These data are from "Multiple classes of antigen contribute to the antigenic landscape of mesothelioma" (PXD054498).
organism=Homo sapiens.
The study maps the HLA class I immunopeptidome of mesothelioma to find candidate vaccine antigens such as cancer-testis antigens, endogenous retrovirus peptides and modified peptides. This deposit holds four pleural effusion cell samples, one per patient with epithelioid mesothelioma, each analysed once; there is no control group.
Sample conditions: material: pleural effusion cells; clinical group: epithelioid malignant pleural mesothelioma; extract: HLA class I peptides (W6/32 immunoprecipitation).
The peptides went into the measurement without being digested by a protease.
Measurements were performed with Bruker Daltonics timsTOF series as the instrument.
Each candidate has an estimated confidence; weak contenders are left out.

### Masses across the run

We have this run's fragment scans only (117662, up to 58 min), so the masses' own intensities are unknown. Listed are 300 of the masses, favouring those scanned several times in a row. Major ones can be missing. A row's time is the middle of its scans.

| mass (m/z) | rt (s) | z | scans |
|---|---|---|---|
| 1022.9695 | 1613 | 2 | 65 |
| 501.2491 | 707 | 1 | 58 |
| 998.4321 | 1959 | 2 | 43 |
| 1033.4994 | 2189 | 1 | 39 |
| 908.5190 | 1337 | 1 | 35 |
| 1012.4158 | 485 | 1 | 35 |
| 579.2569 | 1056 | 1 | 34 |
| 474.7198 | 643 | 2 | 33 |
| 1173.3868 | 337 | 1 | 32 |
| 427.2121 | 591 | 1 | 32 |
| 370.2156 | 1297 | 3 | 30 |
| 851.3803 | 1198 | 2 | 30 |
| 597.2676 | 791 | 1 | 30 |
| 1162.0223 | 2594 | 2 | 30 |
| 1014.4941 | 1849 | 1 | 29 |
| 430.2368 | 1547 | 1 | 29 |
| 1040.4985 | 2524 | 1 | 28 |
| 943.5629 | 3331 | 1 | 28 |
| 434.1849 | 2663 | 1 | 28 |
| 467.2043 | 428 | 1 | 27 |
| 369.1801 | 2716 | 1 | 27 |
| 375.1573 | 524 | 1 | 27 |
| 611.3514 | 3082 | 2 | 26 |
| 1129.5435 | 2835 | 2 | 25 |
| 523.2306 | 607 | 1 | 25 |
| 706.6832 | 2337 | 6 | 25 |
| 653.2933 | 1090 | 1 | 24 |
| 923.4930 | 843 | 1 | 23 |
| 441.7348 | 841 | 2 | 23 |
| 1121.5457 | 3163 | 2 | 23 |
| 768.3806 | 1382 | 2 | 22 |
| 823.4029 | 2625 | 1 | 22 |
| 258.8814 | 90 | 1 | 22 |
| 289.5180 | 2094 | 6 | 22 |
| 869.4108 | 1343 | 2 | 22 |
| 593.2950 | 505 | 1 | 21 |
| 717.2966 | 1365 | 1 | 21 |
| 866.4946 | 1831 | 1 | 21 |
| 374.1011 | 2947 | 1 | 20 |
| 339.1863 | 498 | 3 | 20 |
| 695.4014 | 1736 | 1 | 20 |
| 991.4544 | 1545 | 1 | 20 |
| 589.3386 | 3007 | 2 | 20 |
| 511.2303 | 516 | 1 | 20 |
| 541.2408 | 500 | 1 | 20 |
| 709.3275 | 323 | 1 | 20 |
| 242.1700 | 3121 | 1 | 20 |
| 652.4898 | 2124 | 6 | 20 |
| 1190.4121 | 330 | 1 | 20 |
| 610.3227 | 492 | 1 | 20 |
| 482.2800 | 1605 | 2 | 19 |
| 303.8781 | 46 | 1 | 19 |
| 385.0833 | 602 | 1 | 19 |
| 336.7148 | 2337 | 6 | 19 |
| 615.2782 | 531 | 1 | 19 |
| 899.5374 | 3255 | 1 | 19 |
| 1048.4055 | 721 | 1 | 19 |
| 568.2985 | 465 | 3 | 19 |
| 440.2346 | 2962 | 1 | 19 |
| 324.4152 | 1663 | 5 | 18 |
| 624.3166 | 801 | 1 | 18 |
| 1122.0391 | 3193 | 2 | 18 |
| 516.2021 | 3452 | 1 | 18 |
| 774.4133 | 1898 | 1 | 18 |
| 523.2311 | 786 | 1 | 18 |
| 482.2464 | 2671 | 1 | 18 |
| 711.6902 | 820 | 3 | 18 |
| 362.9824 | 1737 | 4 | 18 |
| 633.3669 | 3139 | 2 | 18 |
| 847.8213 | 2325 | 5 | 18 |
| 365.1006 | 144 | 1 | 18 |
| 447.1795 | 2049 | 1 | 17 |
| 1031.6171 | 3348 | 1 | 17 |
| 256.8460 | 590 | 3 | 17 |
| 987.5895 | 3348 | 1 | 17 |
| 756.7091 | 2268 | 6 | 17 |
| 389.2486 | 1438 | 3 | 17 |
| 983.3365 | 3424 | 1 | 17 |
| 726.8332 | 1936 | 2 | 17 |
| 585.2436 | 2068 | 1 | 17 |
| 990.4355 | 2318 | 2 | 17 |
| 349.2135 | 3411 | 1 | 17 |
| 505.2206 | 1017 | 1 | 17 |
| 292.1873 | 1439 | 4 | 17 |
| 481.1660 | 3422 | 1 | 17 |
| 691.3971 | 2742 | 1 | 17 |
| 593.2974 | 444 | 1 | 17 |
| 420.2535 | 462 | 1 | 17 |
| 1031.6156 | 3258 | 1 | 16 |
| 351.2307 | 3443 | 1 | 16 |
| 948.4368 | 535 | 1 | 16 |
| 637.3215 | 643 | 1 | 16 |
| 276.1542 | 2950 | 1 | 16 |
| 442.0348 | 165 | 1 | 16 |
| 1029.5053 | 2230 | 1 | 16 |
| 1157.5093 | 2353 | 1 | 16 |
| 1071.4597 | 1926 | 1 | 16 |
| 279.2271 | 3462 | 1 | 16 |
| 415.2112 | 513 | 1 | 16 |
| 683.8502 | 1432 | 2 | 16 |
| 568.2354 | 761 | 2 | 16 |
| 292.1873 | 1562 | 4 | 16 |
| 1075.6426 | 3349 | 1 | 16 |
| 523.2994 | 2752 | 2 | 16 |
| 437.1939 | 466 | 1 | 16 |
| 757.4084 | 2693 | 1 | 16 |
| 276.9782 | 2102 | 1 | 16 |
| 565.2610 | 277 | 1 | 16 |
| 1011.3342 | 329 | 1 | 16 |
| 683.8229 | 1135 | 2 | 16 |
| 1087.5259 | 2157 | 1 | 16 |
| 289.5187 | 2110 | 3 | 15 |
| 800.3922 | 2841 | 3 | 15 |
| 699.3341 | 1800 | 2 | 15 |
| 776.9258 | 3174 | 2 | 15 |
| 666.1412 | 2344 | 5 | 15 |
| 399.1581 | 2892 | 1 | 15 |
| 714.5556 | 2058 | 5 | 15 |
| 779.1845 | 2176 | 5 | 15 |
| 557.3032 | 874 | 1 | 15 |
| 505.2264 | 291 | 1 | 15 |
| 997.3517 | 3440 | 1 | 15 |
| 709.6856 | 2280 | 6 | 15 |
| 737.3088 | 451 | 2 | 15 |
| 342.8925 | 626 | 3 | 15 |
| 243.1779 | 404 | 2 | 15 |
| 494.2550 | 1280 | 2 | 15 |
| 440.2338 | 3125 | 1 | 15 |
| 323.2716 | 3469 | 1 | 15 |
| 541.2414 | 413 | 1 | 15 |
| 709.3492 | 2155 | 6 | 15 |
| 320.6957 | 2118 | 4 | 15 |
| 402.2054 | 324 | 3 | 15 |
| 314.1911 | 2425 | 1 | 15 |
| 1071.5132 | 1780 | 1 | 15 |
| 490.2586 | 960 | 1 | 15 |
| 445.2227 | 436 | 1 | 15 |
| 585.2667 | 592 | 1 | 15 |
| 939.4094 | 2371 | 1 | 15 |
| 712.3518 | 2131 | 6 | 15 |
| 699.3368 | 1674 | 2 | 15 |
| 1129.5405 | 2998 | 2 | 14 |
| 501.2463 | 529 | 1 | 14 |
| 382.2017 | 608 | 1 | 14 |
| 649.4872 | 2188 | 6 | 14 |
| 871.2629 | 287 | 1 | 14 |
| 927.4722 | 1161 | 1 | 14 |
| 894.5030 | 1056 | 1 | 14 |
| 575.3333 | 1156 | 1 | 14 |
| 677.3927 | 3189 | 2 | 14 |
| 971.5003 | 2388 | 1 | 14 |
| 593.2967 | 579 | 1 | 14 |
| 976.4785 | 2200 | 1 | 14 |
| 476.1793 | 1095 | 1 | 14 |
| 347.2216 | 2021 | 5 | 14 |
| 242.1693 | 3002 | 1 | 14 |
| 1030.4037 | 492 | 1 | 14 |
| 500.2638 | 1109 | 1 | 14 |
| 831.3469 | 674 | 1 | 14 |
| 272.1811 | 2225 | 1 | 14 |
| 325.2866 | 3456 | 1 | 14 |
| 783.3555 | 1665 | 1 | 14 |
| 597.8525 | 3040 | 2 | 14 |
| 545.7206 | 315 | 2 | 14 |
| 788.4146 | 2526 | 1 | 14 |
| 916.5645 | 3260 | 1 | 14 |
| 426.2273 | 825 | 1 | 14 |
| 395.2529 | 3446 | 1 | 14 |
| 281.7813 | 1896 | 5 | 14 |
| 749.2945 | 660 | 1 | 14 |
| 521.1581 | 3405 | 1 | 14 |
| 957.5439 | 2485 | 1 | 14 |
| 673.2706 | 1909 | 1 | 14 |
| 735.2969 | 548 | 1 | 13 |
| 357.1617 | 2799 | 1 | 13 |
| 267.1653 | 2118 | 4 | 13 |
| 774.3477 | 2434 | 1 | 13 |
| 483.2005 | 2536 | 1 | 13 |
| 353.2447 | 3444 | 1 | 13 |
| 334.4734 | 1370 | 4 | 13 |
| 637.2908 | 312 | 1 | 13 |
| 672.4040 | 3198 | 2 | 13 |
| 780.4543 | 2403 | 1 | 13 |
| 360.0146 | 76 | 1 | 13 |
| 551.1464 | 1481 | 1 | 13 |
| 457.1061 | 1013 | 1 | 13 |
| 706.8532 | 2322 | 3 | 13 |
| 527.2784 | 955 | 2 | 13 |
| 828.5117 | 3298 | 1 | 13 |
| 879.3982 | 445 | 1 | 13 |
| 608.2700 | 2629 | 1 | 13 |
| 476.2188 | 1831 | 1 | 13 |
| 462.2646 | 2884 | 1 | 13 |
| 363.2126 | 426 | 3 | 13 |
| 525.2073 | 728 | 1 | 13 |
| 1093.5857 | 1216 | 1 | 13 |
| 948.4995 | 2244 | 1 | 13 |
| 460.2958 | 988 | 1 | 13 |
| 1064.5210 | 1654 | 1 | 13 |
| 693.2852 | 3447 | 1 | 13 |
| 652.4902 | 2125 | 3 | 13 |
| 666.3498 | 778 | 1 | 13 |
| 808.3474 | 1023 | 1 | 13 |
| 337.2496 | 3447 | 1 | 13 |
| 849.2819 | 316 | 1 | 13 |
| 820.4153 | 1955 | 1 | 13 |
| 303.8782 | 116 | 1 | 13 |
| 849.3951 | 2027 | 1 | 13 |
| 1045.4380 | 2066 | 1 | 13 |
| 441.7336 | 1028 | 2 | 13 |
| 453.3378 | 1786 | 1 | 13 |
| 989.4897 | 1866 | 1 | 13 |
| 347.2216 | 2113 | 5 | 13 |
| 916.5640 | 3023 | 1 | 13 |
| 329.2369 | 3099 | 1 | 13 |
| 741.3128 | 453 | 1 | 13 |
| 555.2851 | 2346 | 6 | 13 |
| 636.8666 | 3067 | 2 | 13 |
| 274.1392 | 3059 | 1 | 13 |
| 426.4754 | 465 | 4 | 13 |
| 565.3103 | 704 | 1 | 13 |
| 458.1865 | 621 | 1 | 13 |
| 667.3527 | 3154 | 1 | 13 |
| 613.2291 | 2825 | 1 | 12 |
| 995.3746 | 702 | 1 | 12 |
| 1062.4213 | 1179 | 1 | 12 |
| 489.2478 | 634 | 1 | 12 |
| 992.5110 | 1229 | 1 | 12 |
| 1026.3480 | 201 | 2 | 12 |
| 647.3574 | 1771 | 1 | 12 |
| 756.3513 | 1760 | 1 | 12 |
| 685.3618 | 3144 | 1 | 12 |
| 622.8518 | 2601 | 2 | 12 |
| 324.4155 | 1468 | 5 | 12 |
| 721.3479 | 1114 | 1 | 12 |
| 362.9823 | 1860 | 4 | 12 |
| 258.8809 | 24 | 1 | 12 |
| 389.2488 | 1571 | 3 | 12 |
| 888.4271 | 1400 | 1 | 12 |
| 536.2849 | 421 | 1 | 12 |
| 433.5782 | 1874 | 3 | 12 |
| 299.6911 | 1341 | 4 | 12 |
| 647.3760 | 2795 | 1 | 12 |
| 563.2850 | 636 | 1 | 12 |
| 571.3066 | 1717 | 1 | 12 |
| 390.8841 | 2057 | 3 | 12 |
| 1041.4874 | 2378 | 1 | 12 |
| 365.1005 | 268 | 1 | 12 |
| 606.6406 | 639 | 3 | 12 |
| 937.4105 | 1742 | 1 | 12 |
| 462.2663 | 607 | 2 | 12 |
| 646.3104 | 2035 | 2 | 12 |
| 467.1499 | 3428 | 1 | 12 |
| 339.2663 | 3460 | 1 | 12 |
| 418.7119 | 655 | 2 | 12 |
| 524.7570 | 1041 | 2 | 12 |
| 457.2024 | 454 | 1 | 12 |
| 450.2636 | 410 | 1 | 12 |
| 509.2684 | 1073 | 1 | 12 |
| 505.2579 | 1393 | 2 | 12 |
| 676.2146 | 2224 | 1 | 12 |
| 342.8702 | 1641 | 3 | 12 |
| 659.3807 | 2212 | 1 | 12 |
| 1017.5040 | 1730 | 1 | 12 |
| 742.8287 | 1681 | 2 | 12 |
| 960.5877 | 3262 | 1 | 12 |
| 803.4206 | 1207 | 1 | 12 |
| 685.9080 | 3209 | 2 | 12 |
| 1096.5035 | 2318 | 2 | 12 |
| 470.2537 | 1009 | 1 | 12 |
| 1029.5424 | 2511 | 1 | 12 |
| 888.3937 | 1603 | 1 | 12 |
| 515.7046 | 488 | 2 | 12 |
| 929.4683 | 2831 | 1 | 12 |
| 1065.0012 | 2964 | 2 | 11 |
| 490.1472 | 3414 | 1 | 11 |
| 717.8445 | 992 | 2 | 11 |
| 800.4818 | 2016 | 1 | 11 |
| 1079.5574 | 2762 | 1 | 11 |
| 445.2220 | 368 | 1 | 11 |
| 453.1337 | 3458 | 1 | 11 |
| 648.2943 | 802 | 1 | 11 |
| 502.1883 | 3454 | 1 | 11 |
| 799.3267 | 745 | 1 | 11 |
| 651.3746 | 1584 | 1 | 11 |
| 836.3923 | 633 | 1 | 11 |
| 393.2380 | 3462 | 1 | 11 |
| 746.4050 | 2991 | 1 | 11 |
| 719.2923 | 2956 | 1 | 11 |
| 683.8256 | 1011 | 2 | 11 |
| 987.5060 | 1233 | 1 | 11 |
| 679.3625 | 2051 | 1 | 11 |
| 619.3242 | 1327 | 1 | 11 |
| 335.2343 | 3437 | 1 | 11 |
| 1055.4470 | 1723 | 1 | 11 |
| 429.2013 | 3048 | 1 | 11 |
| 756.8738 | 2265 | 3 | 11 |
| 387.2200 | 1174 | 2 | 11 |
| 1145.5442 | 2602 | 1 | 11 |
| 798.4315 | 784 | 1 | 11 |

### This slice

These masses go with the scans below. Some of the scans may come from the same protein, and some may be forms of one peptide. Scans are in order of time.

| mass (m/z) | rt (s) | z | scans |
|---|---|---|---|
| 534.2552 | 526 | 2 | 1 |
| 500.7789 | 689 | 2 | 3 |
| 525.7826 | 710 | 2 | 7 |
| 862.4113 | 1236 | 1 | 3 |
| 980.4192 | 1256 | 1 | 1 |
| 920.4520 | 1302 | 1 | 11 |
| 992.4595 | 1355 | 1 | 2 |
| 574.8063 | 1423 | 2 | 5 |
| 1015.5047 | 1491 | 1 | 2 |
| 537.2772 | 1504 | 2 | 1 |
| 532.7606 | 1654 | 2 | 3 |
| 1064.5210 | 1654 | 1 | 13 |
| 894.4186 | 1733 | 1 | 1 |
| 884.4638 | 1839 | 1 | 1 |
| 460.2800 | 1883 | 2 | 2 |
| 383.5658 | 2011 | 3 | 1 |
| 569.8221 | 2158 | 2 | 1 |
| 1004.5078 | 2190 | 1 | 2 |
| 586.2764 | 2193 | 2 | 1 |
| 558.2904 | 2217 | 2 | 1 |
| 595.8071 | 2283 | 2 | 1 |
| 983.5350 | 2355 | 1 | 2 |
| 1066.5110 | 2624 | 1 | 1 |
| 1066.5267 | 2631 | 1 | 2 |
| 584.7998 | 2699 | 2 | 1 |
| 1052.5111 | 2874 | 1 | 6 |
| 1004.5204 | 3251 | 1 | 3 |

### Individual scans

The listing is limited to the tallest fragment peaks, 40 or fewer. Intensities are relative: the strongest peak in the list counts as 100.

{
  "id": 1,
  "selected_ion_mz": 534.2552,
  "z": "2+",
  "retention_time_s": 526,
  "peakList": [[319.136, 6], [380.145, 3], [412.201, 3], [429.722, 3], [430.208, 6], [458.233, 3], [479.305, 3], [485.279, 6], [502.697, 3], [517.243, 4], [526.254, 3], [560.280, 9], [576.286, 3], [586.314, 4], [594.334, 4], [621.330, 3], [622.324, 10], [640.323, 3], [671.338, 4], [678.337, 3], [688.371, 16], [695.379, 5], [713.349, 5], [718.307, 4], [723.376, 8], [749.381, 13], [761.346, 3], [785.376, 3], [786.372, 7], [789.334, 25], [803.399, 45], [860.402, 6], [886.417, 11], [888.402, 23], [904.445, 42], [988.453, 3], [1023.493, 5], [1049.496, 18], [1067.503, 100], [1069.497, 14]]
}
Ions assigned: 319.136: y2; 380.145: b3; 560.280: y4; 621.330: b5; 671.338: y5-17; 688.371: y5; 749.381: b6; 785.376: y6-18; 786.372: y6-17; 803.399: y6; 886.417: b7; 904.445: y7; 1067.503: p
Match: YTDKLQHY (high)

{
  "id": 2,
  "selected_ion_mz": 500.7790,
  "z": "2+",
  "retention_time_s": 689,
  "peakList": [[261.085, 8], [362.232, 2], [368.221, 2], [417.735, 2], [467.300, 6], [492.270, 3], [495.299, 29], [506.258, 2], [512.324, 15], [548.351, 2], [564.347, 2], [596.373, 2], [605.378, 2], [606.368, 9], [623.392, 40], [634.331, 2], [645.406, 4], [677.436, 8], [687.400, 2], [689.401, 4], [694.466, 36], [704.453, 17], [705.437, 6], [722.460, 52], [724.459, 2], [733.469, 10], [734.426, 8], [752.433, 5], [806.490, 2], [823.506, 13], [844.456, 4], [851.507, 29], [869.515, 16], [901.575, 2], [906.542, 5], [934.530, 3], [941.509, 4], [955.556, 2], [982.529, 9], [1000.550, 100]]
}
Ions assigned: 261.085: y2-18; 417.735: b7-17(2+); 467.300: a4; 492.270: p-17(2+); 495.299: b4; 506.258: y4; 605.378: b5-18; 606.368: b5-17; 623.392: b5; 694.466: a6; 704.453: b6-18; 705.437: b6-17; 722.460: b6; 823.506: a7; 844.456: y7; 851.507: b7; 1000.550: p
Match: RPIQKVEM (high)

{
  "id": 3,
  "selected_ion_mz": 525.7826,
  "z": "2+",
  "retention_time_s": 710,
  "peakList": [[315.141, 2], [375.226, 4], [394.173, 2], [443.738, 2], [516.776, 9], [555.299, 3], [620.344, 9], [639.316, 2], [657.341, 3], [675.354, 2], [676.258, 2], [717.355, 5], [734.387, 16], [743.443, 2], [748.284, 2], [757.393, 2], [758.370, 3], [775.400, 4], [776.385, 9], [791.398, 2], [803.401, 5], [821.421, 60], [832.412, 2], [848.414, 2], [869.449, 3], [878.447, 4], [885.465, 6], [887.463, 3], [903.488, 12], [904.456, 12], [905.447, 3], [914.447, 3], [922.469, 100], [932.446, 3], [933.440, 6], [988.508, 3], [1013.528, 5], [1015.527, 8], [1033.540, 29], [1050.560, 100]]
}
Ions assigned: none
Match: no peptide assigned

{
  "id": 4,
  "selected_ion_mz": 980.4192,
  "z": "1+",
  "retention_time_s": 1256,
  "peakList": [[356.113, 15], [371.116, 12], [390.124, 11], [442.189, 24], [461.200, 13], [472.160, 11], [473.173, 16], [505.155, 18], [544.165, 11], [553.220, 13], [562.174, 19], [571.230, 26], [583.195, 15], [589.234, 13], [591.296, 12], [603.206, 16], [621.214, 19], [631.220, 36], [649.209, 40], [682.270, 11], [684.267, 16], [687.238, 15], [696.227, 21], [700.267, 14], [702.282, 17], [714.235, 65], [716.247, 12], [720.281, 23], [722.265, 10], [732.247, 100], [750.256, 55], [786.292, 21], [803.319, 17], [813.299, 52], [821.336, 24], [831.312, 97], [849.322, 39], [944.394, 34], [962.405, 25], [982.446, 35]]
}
Ions assigned: 390.124: b3; 505.155: b4; 544.165: b5-18; 562.174: b5; 591.296: y6; 621.214: a6; 649.209: b6; 722.265: a7; 732.247: b7-18; 750.256: b7; 821.336: a8; 831.312: b8-18; 849.322: b8; 962.405: p-18
Match: MEEDGSTVL (high)

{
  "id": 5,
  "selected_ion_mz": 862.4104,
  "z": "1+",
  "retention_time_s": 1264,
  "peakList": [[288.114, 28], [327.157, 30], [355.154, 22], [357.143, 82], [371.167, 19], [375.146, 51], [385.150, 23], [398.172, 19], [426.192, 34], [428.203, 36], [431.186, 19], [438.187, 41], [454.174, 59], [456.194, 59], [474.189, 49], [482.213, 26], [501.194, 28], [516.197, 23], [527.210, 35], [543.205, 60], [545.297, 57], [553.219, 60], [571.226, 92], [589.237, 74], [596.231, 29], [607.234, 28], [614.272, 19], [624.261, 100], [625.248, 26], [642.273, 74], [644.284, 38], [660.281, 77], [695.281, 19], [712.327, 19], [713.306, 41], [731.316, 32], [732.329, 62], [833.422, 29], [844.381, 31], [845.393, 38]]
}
Ions assigned: 288.114: b3; 357.143: b4-18; 375.146: b4; 456.194: b5-18; 571.226: b6-18; 589.237: b6; 642.273: b7-18; 660.281: b7; 713.306: b8-18; 731.316: b8; 844.381: p-18; 845.393: p-17
Match: SEASVDAAL (high)

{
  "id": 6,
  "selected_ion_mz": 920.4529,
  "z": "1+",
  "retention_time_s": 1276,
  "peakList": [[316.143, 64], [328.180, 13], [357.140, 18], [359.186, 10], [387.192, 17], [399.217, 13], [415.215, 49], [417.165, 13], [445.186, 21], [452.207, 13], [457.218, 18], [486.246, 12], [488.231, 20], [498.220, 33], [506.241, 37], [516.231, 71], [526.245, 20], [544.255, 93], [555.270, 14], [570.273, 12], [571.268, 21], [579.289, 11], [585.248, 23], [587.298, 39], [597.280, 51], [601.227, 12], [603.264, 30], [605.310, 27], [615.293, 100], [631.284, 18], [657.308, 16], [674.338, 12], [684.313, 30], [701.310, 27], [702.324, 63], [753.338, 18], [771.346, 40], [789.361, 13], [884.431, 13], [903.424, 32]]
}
Ions assigned: 328.180: EVV internal; 359.186: y4-18; 399.217: VVEA internal; 415.215: b4; 457.218: EVVE internal; 488.231: y5-18; 506.241: y5; 526.245: b5-18; 544.255: b5; 587.298: y6-18; 597.280: b6-18; 605.310: y6; 615.293: b6; 674.338: a7; 684.313: b7-18; 702.324: b7; 771.346: b8-18; 789.361: b8; 903.424: p-17
Match: SEVVEASSL (high)

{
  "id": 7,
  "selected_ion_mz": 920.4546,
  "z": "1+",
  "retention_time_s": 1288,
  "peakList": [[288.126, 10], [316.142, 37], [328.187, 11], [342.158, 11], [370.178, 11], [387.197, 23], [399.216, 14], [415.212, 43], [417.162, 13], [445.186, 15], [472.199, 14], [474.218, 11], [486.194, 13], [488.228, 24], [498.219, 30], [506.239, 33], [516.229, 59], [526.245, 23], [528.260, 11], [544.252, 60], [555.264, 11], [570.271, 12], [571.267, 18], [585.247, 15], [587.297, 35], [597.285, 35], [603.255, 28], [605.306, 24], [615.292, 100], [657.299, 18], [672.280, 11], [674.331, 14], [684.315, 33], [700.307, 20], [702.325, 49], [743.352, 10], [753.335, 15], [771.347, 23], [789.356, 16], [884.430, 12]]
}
The same precursor as scan 6 and at about the same time. Shared peaks include scan 6's b4, b5, b6, b7, b8, y5 and y6.
Ions assigned: 316.142: b3; 328.187: EVV internal; 399.216: VVEA internal; 415.212: b4; 488.228: y5-18; 506.239: y5; 526.245: b5-18; 544.252: b5; 587.297: y6-18; 597.285: b6-18; 605.306: y6; 615.292: b6; 674.331: a7; 684.315: b7-18; 702.325: b7; 771.347: b8-18; 789.356: b8
Match: SEVVEASSL (high)

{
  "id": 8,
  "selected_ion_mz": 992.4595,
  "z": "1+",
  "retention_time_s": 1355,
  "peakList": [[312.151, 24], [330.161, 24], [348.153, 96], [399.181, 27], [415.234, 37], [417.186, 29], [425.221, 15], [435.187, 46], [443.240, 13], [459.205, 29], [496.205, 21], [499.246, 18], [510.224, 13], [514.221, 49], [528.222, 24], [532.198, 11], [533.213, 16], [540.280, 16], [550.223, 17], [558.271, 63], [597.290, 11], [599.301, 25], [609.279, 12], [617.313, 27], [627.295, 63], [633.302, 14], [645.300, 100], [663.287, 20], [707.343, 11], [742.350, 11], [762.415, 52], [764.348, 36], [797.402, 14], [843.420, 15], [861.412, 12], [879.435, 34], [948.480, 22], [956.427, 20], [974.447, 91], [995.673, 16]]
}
Ions assigned: 330.161: b3; 348.153: y3; 417.186: y4-18; 425.221: b4-18; 435.187: y4; 443.240: b4; 459.205: ETLD internal; 532.198: y5-18; 550.223: y5; 558.271: b5; 617.313: a6; 627.295: b6-18; 645.300: b6; 663.287: y6; 742.350: b7; 764.348: y7; 843.420: b8; 974.447: p-18
Match: VETLDSPTM (high)

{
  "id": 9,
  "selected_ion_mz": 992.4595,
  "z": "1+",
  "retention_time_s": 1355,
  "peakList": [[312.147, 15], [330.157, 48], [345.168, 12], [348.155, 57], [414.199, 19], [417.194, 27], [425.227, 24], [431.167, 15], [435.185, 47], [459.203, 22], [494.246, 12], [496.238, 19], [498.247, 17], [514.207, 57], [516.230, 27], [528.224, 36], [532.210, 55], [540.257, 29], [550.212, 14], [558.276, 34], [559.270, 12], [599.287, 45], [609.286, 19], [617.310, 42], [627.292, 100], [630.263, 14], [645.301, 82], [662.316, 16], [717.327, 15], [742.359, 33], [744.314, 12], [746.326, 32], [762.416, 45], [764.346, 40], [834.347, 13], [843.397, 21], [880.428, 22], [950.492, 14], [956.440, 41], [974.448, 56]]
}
Same precursor as scan 8 and at about the same time. Recurring here: that scan's b3, b5, b6, b7, y3, y4, y5 and y7.
Ions assigned: 330.157: b3; 348.155: y3; 417.194: TLDS internal; 425.227: b4-18; 435.185: y4; 459.203: ETLD internal; 532.210: y5-18; 540.257: b5-18; 550.212: y5; 558.276: b5; 559.270: b5 iso1; 617.310: a6; 627.292: b6-18; 645.301: b6; 742.359: b7; 746.326: y7-18; 764.346: y7; 843.397: b8; 974.448: p-18
Match: VETLDSPTM (high)

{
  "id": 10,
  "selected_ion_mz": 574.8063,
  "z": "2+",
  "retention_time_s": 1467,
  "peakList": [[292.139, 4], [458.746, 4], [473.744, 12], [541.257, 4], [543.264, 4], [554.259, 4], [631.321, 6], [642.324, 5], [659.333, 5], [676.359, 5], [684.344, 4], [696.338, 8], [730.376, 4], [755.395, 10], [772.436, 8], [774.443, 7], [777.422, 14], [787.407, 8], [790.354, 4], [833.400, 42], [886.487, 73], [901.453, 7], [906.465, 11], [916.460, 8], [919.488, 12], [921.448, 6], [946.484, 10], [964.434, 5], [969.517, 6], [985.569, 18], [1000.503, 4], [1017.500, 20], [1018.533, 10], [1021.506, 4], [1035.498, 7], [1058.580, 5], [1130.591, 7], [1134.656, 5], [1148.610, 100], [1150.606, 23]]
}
Ions assigned: 473.744: b7(2+); 696.338: b5; 755.395: y6-17; 772.436: y6; 833.400: b6; 886.487: y7; 946.484: b7; 985.569: y8; 1000.503: b8-17; 1017.500: b8; 1148.610: p
Match: YVNYRHLAL (high)

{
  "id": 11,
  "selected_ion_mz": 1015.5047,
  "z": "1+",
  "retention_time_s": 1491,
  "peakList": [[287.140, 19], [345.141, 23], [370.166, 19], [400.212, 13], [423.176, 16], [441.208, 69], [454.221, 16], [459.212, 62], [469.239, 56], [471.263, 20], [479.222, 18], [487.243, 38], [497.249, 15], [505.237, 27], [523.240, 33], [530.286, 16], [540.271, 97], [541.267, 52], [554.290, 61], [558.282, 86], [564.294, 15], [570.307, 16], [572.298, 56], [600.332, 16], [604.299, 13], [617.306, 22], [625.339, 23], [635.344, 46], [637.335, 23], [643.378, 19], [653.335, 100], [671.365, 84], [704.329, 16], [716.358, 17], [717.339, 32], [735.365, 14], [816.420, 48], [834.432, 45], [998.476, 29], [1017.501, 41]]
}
Ions assigned: 287.140: b3; 345.141: y2; 400.212: b4; 469.239: b5-18; 487.243: b5; 530.286: a6; 540.271: b6-18; 541.267: b6-17; 558.282: b6; 643.378: a7; 653.335: b7-18; 671.365: b7; 816.420: b8-18; 834.432: b8; 998.476: p-17
Match: ATNLSALYY (fairly high)

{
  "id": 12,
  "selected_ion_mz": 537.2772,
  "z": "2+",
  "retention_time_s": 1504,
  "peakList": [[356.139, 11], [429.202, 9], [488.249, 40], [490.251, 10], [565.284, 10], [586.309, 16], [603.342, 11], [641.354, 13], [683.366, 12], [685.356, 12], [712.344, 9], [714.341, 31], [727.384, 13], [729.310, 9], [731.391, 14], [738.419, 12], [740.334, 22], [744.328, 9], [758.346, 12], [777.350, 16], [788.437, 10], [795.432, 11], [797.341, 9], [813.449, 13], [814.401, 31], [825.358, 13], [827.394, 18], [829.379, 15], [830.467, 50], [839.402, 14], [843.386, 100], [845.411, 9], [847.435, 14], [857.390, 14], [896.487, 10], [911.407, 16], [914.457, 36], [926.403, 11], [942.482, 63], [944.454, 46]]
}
Ions assigned: 356.139: PEE internal; 488.249: b4; 586.309: y5; 685.356: y6; 714.341: b6; 795.432: y7-18; 813.449: y7; 825.358: b7-18; 843.386: b7; 914.457: a8; 942.482: b8
Match: MEKVPEEVL (high)

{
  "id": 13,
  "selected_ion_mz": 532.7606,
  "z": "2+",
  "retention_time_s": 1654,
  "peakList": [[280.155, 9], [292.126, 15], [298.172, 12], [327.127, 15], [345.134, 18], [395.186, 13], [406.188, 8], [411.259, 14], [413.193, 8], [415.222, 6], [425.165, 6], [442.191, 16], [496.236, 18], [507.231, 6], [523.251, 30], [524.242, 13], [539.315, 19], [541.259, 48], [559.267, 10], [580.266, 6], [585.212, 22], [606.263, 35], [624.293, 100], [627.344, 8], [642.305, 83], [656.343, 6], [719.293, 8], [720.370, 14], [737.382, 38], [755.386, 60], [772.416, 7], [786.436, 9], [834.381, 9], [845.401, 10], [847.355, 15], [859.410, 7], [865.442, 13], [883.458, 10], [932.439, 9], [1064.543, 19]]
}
Ions assigned: 292.126: y2-18; 298.172: PVT internal; 327.127: b3-18; 345.134: b3; 406.188: y3-17; 411.259: PVTL internal; 425.165: b4-17; 442.191: b4; 507.231: y4-17; 523.251: b5-18; 524.242: p-17(2+); 539.315: PVTLQ internal; 541.259: b5; 624.293: b6-18; 642.305: b6; 737.382: b7-18; 755.386: b7; 865.442: b8-18; 883.458: b8
Match: QTDPVTLQY (high)

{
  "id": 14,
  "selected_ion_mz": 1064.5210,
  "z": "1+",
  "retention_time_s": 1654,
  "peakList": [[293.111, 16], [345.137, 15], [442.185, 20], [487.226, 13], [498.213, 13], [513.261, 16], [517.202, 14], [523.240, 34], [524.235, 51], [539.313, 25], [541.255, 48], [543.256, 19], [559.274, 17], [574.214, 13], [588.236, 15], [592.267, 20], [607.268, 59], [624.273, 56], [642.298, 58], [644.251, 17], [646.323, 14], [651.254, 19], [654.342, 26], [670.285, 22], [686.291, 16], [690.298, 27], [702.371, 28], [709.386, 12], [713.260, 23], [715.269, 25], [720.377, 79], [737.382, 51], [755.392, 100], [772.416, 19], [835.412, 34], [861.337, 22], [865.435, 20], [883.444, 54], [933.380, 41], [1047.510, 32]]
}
The same neutral mass as scan 13, at another charge and at about the same time. Recurring here: that scan's b3, b4, b5, b6, b7 and b8.
Ions assigned: 345.137: b3; 442.185: b4; 513.261: a5; 523.240: b5-18; 524.235: b5-17; 539.313: PVTLQ internal; 541.255: b5; 642.298: b6; 702.371: y6-18; 720.377: y6; 737.382: b7-18; 755.392: b7; 835.412: y7; 865.435: b8-18; 883.444: b8; 1047.510: p-17
Match: QTDPVTLQY (high)

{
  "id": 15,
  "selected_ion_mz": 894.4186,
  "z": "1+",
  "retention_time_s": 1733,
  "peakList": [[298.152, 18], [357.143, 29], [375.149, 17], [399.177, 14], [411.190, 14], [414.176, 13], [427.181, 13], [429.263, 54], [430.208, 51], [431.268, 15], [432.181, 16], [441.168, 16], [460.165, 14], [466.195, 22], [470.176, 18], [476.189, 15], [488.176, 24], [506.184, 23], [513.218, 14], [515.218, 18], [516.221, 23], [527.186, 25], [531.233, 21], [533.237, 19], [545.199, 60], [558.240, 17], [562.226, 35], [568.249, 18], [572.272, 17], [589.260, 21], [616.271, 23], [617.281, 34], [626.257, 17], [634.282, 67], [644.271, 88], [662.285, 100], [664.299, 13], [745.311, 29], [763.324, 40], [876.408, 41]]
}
Ions assigned: 357.143: b4-18; 375.149: b4; 488.176: b5-18; 506.184: b5; 545.199: b6-18; 634.282: a7; 644.271: b7-18; 662.285: b7; 745.311: b8-18; 763.324: b8; 876.408: p-18
Match: TEGSMGVTL (high)

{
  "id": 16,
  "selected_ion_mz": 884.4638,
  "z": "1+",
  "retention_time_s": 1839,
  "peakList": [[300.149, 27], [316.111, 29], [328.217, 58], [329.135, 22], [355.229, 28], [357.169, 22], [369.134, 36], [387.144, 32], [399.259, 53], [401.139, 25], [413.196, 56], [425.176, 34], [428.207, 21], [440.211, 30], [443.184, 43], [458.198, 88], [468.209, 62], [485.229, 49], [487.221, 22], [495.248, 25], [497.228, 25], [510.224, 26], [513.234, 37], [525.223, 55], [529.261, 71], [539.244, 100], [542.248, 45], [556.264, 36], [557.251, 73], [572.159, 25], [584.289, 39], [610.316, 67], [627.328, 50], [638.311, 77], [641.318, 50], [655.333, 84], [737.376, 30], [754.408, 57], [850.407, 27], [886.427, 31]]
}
Ions assigned: 316.111: b3; 328.217: y3; 357.169: EGAV internal; 369.134: b4-18; 387.144: b4; 399.259: y4; 468.209: b5-18; 529.261: a6; 539.244: b6-18; 557.251: b6
Match: EEGAVAPVL (high)

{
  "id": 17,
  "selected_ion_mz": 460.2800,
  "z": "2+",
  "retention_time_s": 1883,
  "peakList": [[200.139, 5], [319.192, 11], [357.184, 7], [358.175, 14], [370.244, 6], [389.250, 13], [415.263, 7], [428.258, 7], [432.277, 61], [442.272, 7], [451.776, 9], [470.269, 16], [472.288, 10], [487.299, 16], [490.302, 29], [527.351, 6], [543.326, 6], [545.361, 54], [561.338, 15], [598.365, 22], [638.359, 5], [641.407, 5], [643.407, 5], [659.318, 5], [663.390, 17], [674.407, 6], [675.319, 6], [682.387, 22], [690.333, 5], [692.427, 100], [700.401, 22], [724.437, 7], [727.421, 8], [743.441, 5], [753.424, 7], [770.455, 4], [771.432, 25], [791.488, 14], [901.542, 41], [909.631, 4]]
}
Ions assigned: 200.139: a2; 357.184: b3-18; 358.175: b3-17; 389.250: FLK internal; 415.263: y4-17; 432.277: y4; 451.776: p-17(2+); 470.269: b4-18; 490.302: FLKT internal; 527.351: y5-18; 545.361: y5; 598.365: b5-18; 674.407: y6-18; 692.427: y6; 700.401: b6-17; 770.455: b7-18; 771.432: b7-17; 791.488: y7
Match: QVFLKTAL (high)

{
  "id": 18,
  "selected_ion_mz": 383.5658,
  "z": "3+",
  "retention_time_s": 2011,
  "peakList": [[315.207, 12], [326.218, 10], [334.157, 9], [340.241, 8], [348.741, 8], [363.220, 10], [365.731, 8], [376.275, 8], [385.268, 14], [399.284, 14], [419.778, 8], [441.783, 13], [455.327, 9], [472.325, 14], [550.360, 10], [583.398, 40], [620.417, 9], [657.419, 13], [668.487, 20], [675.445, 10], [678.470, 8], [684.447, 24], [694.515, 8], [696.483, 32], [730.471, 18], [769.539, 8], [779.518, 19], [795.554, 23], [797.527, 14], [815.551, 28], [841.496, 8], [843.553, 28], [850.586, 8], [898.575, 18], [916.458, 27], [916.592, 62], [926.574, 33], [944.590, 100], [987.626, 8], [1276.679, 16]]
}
Ions assigned: 340.241: b6-17(2+); 348.741: b6(2+); 583.398: b5; 668.487: a6; 678.470: b6-18; 696.483: b6; 815.551: a7; 843.553: b7; 916.592: a8; 926.574: b8-18; 944.590: b8
Match: RIKGKLFTW (high)

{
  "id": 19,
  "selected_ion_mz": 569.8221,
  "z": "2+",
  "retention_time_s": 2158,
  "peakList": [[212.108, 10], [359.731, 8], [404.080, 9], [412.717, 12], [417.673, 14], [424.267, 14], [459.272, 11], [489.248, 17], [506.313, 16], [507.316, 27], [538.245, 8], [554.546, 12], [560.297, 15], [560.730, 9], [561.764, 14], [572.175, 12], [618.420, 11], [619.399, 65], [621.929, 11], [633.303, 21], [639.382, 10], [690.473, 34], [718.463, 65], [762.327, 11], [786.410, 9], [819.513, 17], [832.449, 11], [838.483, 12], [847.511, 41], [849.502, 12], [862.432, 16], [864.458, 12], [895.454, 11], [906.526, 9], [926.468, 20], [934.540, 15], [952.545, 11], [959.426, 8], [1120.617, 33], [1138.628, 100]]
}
Ions assigned: 359.731: b6(2+); 424.267: b7(2+); 459.272: b8-17(2+); 506.313: b4; 619.399: b5; 633.303: y5; 690.473: a6; 718.463: b6; 819.513: a7; 847.511: b7; 934.540: b8; 1138.628: p
Match: RLVHLVESW (high)

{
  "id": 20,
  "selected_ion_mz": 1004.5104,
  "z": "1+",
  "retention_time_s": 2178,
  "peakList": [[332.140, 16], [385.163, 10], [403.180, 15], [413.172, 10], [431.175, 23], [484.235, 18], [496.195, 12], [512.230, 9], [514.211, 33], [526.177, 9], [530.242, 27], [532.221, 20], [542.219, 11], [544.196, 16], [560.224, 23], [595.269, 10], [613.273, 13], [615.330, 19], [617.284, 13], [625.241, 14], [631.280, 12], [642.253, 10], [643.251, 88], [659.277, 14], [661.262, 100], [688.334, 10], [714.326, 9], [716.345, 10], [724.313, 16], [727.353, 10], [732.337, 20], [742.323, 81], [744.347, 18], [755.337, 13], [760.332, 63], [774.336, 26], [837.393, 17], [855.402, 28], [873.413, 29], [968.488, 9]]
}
Ions assigned: 332.140: b3; 403.180: b4; 431.175: ETAE internal; 514.211: b5-18; 532.221: b5; 643.251: b6-18; 661.262: b6; 732.337: a7; 742.323: b7-18; 760.332: b7; 855.402: b8-18; 873.413: b8
Match: TETAEEVLL (high)

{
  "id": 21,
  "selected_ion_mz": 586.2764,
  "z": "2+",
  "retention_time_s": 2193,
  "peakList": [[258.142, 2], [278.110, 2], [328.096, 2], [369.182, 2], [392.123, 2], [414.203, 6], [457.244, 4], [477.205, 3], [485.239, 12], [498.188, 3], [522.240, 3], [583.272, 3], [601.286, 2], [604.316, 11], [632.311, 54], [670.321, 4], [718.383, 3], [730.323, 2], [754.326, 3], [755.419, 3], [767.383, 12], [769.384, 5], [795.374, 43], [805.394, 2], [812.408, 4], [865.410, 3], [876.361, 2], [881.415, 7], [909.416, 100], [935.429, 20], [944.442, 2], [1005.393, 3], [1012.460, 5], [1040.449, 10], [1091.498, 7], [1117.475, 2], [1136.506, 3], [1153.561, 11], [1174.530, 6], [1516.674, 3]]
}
Ions assigned: 278.110: YN internal; 414.203: b3; 457.244: a4; 485.239: b4; 522.240: y4-18; 604.316: a5; 632.311: b5; 767.383: a6; 795.374: b6; 881.415: a7; 909.416: b7; 1012.460: a8; 1040.449: b8
Match: REQAFYNML (high)

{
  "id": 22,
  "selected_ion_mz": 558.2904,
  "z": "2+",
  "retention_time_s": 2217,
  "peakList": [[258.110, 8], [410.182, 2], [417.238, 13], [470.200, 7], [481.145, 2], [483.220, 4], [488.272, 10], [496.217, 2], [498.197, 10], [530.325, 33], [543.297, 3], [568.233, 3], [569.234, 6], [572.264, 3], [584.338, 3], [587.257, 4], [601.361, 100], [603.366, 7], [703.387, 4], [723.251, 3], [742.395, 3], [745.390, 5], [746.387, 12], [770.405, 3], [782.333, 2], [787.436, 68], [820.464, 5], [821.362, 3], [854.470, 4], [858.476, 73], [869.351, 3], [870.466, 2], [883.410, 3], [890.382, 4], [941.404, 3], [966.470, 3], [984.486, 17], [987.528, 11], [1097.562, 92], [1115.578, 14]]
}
Ions assigned: 258.110: b2; 417.238: y3; 498.197: b4-17; 530.325: y4; 568.233: b5-18; 569.234: b5-17; 584.338: y5-17; 601.361: y5; 770.405: y6-17; 787.436: y6; 858.476: y7; 966.470: b8-18; 984.486: b8; 987.528: y8; 1115.578: p
Match: QEAWALERL (high)

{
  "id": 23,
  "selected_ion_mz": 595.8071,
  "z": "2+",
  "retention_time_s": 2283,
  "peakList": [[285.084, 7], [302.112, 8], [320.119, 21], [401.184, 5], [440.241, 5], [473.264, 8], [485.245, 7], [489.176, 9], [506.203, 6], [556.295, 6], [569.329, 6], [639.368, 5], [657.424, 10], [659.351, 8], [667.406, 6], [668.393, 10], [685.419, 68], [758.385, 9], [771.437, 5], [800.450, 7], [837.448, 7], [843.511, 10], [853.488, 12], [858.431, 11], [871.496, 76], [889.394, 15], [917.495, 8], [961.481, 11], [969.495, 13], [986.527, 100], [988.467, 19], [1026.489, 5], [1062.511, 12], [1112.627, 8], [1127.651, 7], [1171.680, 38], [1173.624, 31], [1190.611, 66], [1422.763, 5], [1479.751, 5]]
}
Ions assigned: 302.112: y2-18; 320.119: y2; 401.184: VWD internal; 473.264: b4; 485.245: b8-17(2+); 506.203: y3; 569.329: b5-17; 657.424: a6; 667.406: b6-18; 668.393: b6-17; 685.419: b6; 843.511: a7; 853.488: b7-18; 871.496: b7; 961.481: y7; 969.495: b8-17; 986.527: b8; 1062.511: y8; 1190.611: p
Match: KTKDLVWDW (high)

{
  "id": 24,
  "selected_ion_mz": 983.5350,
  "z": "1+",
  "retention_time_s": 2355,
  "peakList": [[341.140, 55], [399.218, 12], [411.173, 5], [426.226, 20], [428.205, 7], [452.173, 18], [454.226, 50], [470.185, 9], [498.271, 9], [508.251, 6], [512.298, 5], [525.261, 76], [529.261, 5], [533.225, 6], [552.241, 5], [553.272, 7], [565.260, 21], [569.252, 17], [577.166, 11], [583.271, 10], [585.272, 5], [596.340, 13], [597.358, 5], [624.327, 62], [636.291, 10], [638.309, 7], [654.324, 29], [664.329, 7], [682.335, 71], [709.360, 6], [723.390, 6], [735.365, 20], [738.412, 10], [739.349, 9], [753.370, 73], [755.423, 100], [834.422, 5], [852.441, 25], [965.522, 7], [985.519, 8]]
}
Ions assigned: 341.140: PQD internal; 399.218: DIAV internal; 426.226: a4; 428.205: QDIA internal; 454.226: b4; 470.185: EPQD internal; 525.261: PQDIA internal; 569.252: b5; 624.327: PQDIAV internal; 664.329: b6-18; 682.335: b6; 735.365: b7-18; 753.370: b7; 755.423: y7; 834.422: b8-18; 852.441: b8; 965.522: p-18
Match: VEPQDIAVL (high)

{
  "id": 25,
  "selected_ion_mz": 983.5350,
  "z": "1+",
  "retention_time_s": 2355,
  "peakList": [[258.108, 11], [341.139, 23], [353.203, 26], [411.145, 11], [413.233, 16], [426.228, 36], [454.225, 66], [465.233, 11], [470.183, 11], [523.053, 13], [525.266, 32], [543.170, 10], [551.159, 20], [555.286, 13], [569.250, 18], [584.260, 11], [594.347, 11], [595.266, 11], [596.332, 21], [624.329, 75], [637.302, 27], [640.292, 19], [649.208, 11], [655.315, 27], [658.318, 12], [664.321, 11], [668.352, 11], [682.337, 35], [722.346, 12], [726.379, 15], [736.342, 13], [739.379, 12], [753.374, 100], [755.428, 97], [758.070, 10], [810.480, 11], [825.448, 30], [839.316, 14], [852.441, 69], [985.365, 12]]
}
The same precursor as scan 24 and at about the same time. Recurring here: that scan's b4, b5, b6, b7, b8 and y7.
Ions assigned: 341.139: PQD internal; 426.228: a4; 454.225: b4; 470.183: EPQD internal; 525.266: PQDIA internal; 569.250: b5; 624.329: PQDIAV internal; 664.321: b6-18; 682.337: b6; 736.342: b7-17; 753.374: b7; 755.428: y7; 852.441: b8
Match: VEPQDIAVL (high)

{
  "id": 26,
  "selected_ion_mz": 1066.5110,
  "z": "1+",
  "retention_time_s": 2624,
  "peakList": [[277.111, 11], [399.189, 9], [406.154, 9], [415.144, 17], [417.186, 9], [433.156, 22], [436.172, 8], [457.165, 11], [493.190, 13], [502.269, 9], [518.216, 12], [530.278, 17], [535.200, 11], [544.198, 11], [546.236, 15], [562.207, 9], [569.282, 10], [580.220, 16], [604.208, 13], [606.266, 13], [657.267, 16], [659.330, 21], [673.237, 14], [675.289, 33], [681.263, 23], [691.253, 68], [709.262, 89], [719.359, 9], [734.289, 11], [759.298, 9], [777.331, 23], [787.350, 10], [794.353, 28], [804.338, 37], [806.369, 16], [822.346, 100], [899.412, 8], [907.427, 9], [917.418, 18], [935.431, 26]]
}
Ions assigned: 406.154: b3; 433.156: EESS internal; 493.190: b4; 562.207: b5-18; 580.220: b5; 681.263: a6; 691.253: b6-18; 709.262: b6; 794.353: a7; 804.338: b7-18; 822.346: b7; 907.427: a8; 917.418: b8-18; 935.431: b8
Match: FEESSEILL (fairly high)

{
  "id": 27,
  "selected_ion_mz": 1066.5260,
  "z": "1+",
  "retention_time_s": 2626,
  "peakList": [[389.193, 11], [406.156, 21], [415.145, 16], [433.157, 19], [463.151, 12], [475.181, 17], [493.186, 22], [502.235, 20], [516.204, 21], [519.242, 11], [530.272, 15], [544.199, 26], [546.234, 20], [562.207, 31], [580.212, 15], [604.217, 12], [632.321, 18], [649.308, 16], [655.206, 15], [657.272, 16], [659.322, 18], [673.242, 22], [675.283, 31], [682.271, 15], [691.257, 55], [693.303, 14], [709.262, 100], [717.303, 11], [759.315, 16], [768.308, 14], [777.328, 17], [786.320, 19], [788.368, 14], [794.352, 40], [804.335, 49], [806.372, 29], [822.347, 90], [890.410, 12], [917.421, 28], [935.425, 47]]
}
Same precursor as scan 26 and at about the same time. Shared peaks include scan 26's b3, b4, b5, b6, b7 and b8.
Ions assigned: 406.156: b3; 433.157: EESS internal; 475.181: b4-18; 493.186: b4; 562.207: b5-18; 580.212: b5; 691.257: b6-18; 709.262: b6; 794.352: a7; 804.335: b7-18; 822.347: b7; 917.421: b8-18; 935.425: b8
Match: FEESSEILL (high)

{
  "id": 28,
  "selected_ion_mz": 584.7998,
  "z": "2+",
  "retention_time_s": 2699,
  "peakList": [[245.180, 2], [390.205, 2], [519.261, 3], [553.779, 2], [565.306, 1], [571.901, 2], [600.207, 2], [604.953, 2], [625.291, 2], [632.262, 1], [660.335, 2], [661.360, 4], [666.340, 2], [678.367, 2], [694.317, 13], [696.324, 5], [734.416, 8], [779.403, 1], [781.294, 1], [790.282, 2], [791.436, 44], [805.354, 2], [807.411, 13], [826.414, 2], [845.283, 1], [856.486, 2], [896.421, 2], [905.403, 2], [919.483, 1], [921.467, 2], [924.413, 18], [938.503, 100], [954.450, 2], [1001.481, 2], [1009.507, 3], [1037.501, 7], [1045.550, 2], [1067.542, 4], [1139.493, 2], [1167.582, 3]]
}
Ions assigned: 245.180: y2; 390.205: FEL internal; 519.261: b9(2+); 734.416: y6; 791.436: y7; 896.421: a8; 921.467: y8-17; 924.413: b8; 938.503: y8; 1009.507: a9; 1037.501: b9; 1067.542: y9
Match: TEFGGRFELL (high)

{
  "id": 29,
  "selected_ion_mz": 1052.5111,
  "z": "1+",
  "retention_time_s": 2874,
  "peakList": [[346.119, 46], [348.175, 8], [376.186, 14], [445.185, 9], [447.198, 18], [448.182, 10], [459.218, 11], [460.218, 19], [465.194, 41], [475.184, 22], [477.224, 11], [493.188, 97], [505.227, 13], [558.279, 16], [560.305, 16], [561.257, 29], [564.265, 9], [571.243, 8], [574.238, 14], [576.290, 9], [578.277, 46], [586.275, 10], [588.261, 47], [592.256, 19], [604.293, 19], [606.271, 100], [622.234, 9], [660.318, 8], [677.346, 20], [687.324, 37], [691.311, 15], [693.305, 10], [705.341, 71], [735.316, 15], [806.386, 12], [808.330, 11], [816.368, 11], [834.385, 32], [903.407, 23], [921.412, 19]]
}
Ions assigned: 346.119: b3; 348.175: y3; 376.186: DFI internal; 465.194: a4; 475.184: b4-18; 493.188: b4; 505.227: EDFI internal; 578.277: a5; 588.261: b5-18; 606.271: b5; 677.346: a6; 687.324: b6-18; 705.341: b6; 806.386: a7; 816.368: b7-18; 834.385: b7; 903.407: b8-18; 921.412: b8
Match: TEDFIVESL (high)

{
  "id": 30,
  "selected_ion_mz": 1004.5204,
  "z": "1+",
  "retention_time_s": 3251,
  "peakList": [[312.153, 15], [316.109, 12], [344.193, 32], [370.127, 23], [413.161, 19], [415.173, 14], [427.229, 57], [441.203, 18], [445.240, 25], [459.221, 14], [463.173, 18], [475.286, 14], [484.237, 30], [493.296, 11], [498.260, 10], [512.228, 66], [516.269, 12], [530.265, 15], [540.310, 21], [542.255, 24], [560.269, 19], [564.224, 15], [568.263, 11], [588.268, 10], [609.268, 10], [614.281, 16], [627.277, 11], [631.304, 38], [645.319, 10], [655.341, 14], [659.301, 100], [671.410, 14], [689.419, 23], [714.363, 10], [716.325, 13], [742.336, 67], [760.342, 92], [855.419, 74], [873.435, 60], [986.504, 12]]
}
Ions assigned: 312.153: DPV internal; 316.109: b3; 344.193: PVF internal; 413.161: b4; 445.240: PVFT internal; 459.221: DPVF internal; 475.286: y4-18; 484.237: a5; 493.296: y4; 512.228: b5; 631.304: a6; 659.301: b6; 671.410: y6-18; 689.419: y6; 742.336: b7-18; 760.342: b7; 855.419: b8-18; 873.435: b8; 986.504: p-18
Match: AEDPVFTIL (high)

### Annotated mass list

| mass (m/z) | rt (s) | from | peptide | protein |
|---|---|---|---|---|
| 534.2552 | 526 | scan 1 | YTDKLQHY | EPHB2 |
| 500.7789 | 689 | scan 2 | RPIQKVEM | SSR1 |
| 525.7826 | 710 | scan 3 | unknown | - |
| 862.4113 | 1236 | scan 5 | SEASVDAAL | RIPOR1 |
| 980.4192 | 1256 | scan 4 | MEEDGSTVL | TACC1 |
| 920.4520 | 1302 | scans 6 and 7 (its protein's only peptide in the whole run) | SEVVEASSL | SFT2D2 (rests on one peptide) |
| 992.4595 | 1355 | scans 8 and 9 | VETLDSPTM | RIPOR1 |
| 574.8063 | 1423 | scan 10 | YVNYRHLAL | POLR2A |
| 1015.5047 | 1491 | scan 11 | ATNLSALYY | - |
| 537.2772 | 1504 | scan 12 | MEKVPEEVL | HELZ2 |
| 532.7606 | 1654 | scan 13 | QTDPVTLQY | HELZ2 |
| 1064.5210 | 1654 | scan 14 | QTDPVTLQY | HELZ2 |
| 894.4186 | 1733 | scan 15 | TEGSMGVTL | TACC1 |
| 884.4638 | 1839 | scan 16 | EEGAVAPVL | RIPOR1 |
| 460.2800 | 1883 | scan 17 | QVFLKTAL | HELZ2 |
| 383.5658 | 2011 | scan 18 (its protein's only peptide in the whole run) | RIKGKLFTW | SLC35F2 (rests on one peptide) |
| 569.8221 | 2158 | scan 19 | RLVHLVESW | MROH1 |
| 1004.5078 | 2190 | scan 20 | TETAEEVLL | RIPOR1 |
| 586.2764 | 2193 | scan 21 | REQAFYNML | RIPOR1 |
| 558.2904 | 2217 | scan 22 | QEAWALERL | RIPOR1 |
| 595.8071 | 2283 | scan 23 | KTKDLVWDW | MROH1 |
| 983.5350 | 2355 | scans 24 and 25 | VEPQDIAVL | HELZ2 |
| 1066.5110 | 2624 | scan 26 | FEESSEILL | OGFOD1 |
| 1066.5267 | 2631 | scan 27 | FEESSEILL | OGFOD1 |
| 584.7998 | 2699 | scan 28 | TEFGGRFELL | HELZ2 |
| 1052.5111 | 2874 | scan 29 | TEDFIVESL | SSR1 |
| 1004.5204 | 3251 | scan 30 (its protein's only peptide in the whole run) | AEDPVFTIL | C19orf25 (rests on one peptide) |

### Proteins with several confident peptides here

- Scans 2 and 29: 2 peptides of Translocon-associated protein subunit alpha (SSR1, P43307). These scans cover residues 112-120 and 236-243 of its 286 residues.
- Scans 4 and 15: 2 peptides of Transforming acidic coiled-coil-containing protein 1 (TACC1, O75410). These scans cover residues 197-205 and 563-571 of its 805 residues.
- Scans 5, 8, 9, 16, 20, 21 and 22: 6 peptides of Rho family-interacting cell polarization regulator 1 (RIPOR1, Q6ZS17). These scans cover residues 359-367, 433-441, 456-464, 926-934, 1049-1057 and 1062-1070 of its 1223 residues.
- Scans 12, 13, 14, 17, 24, 25 and 28: 5 peptides of 3'-5' exoribonuclease HELZ2 (HELZ2, Q9BYK8). These scans cover residues 154-163, 616-623, 859-867, 2322-2330 and 2760-2768 of its 2896 residues.
- Scans 19 and 23: 2 peptides of Maestro heat-like repeat-containing protein family member 1 (MROH1, Q8NDA8). These scans cover residues 98-106 and 1433-1441 of its 1641 residues.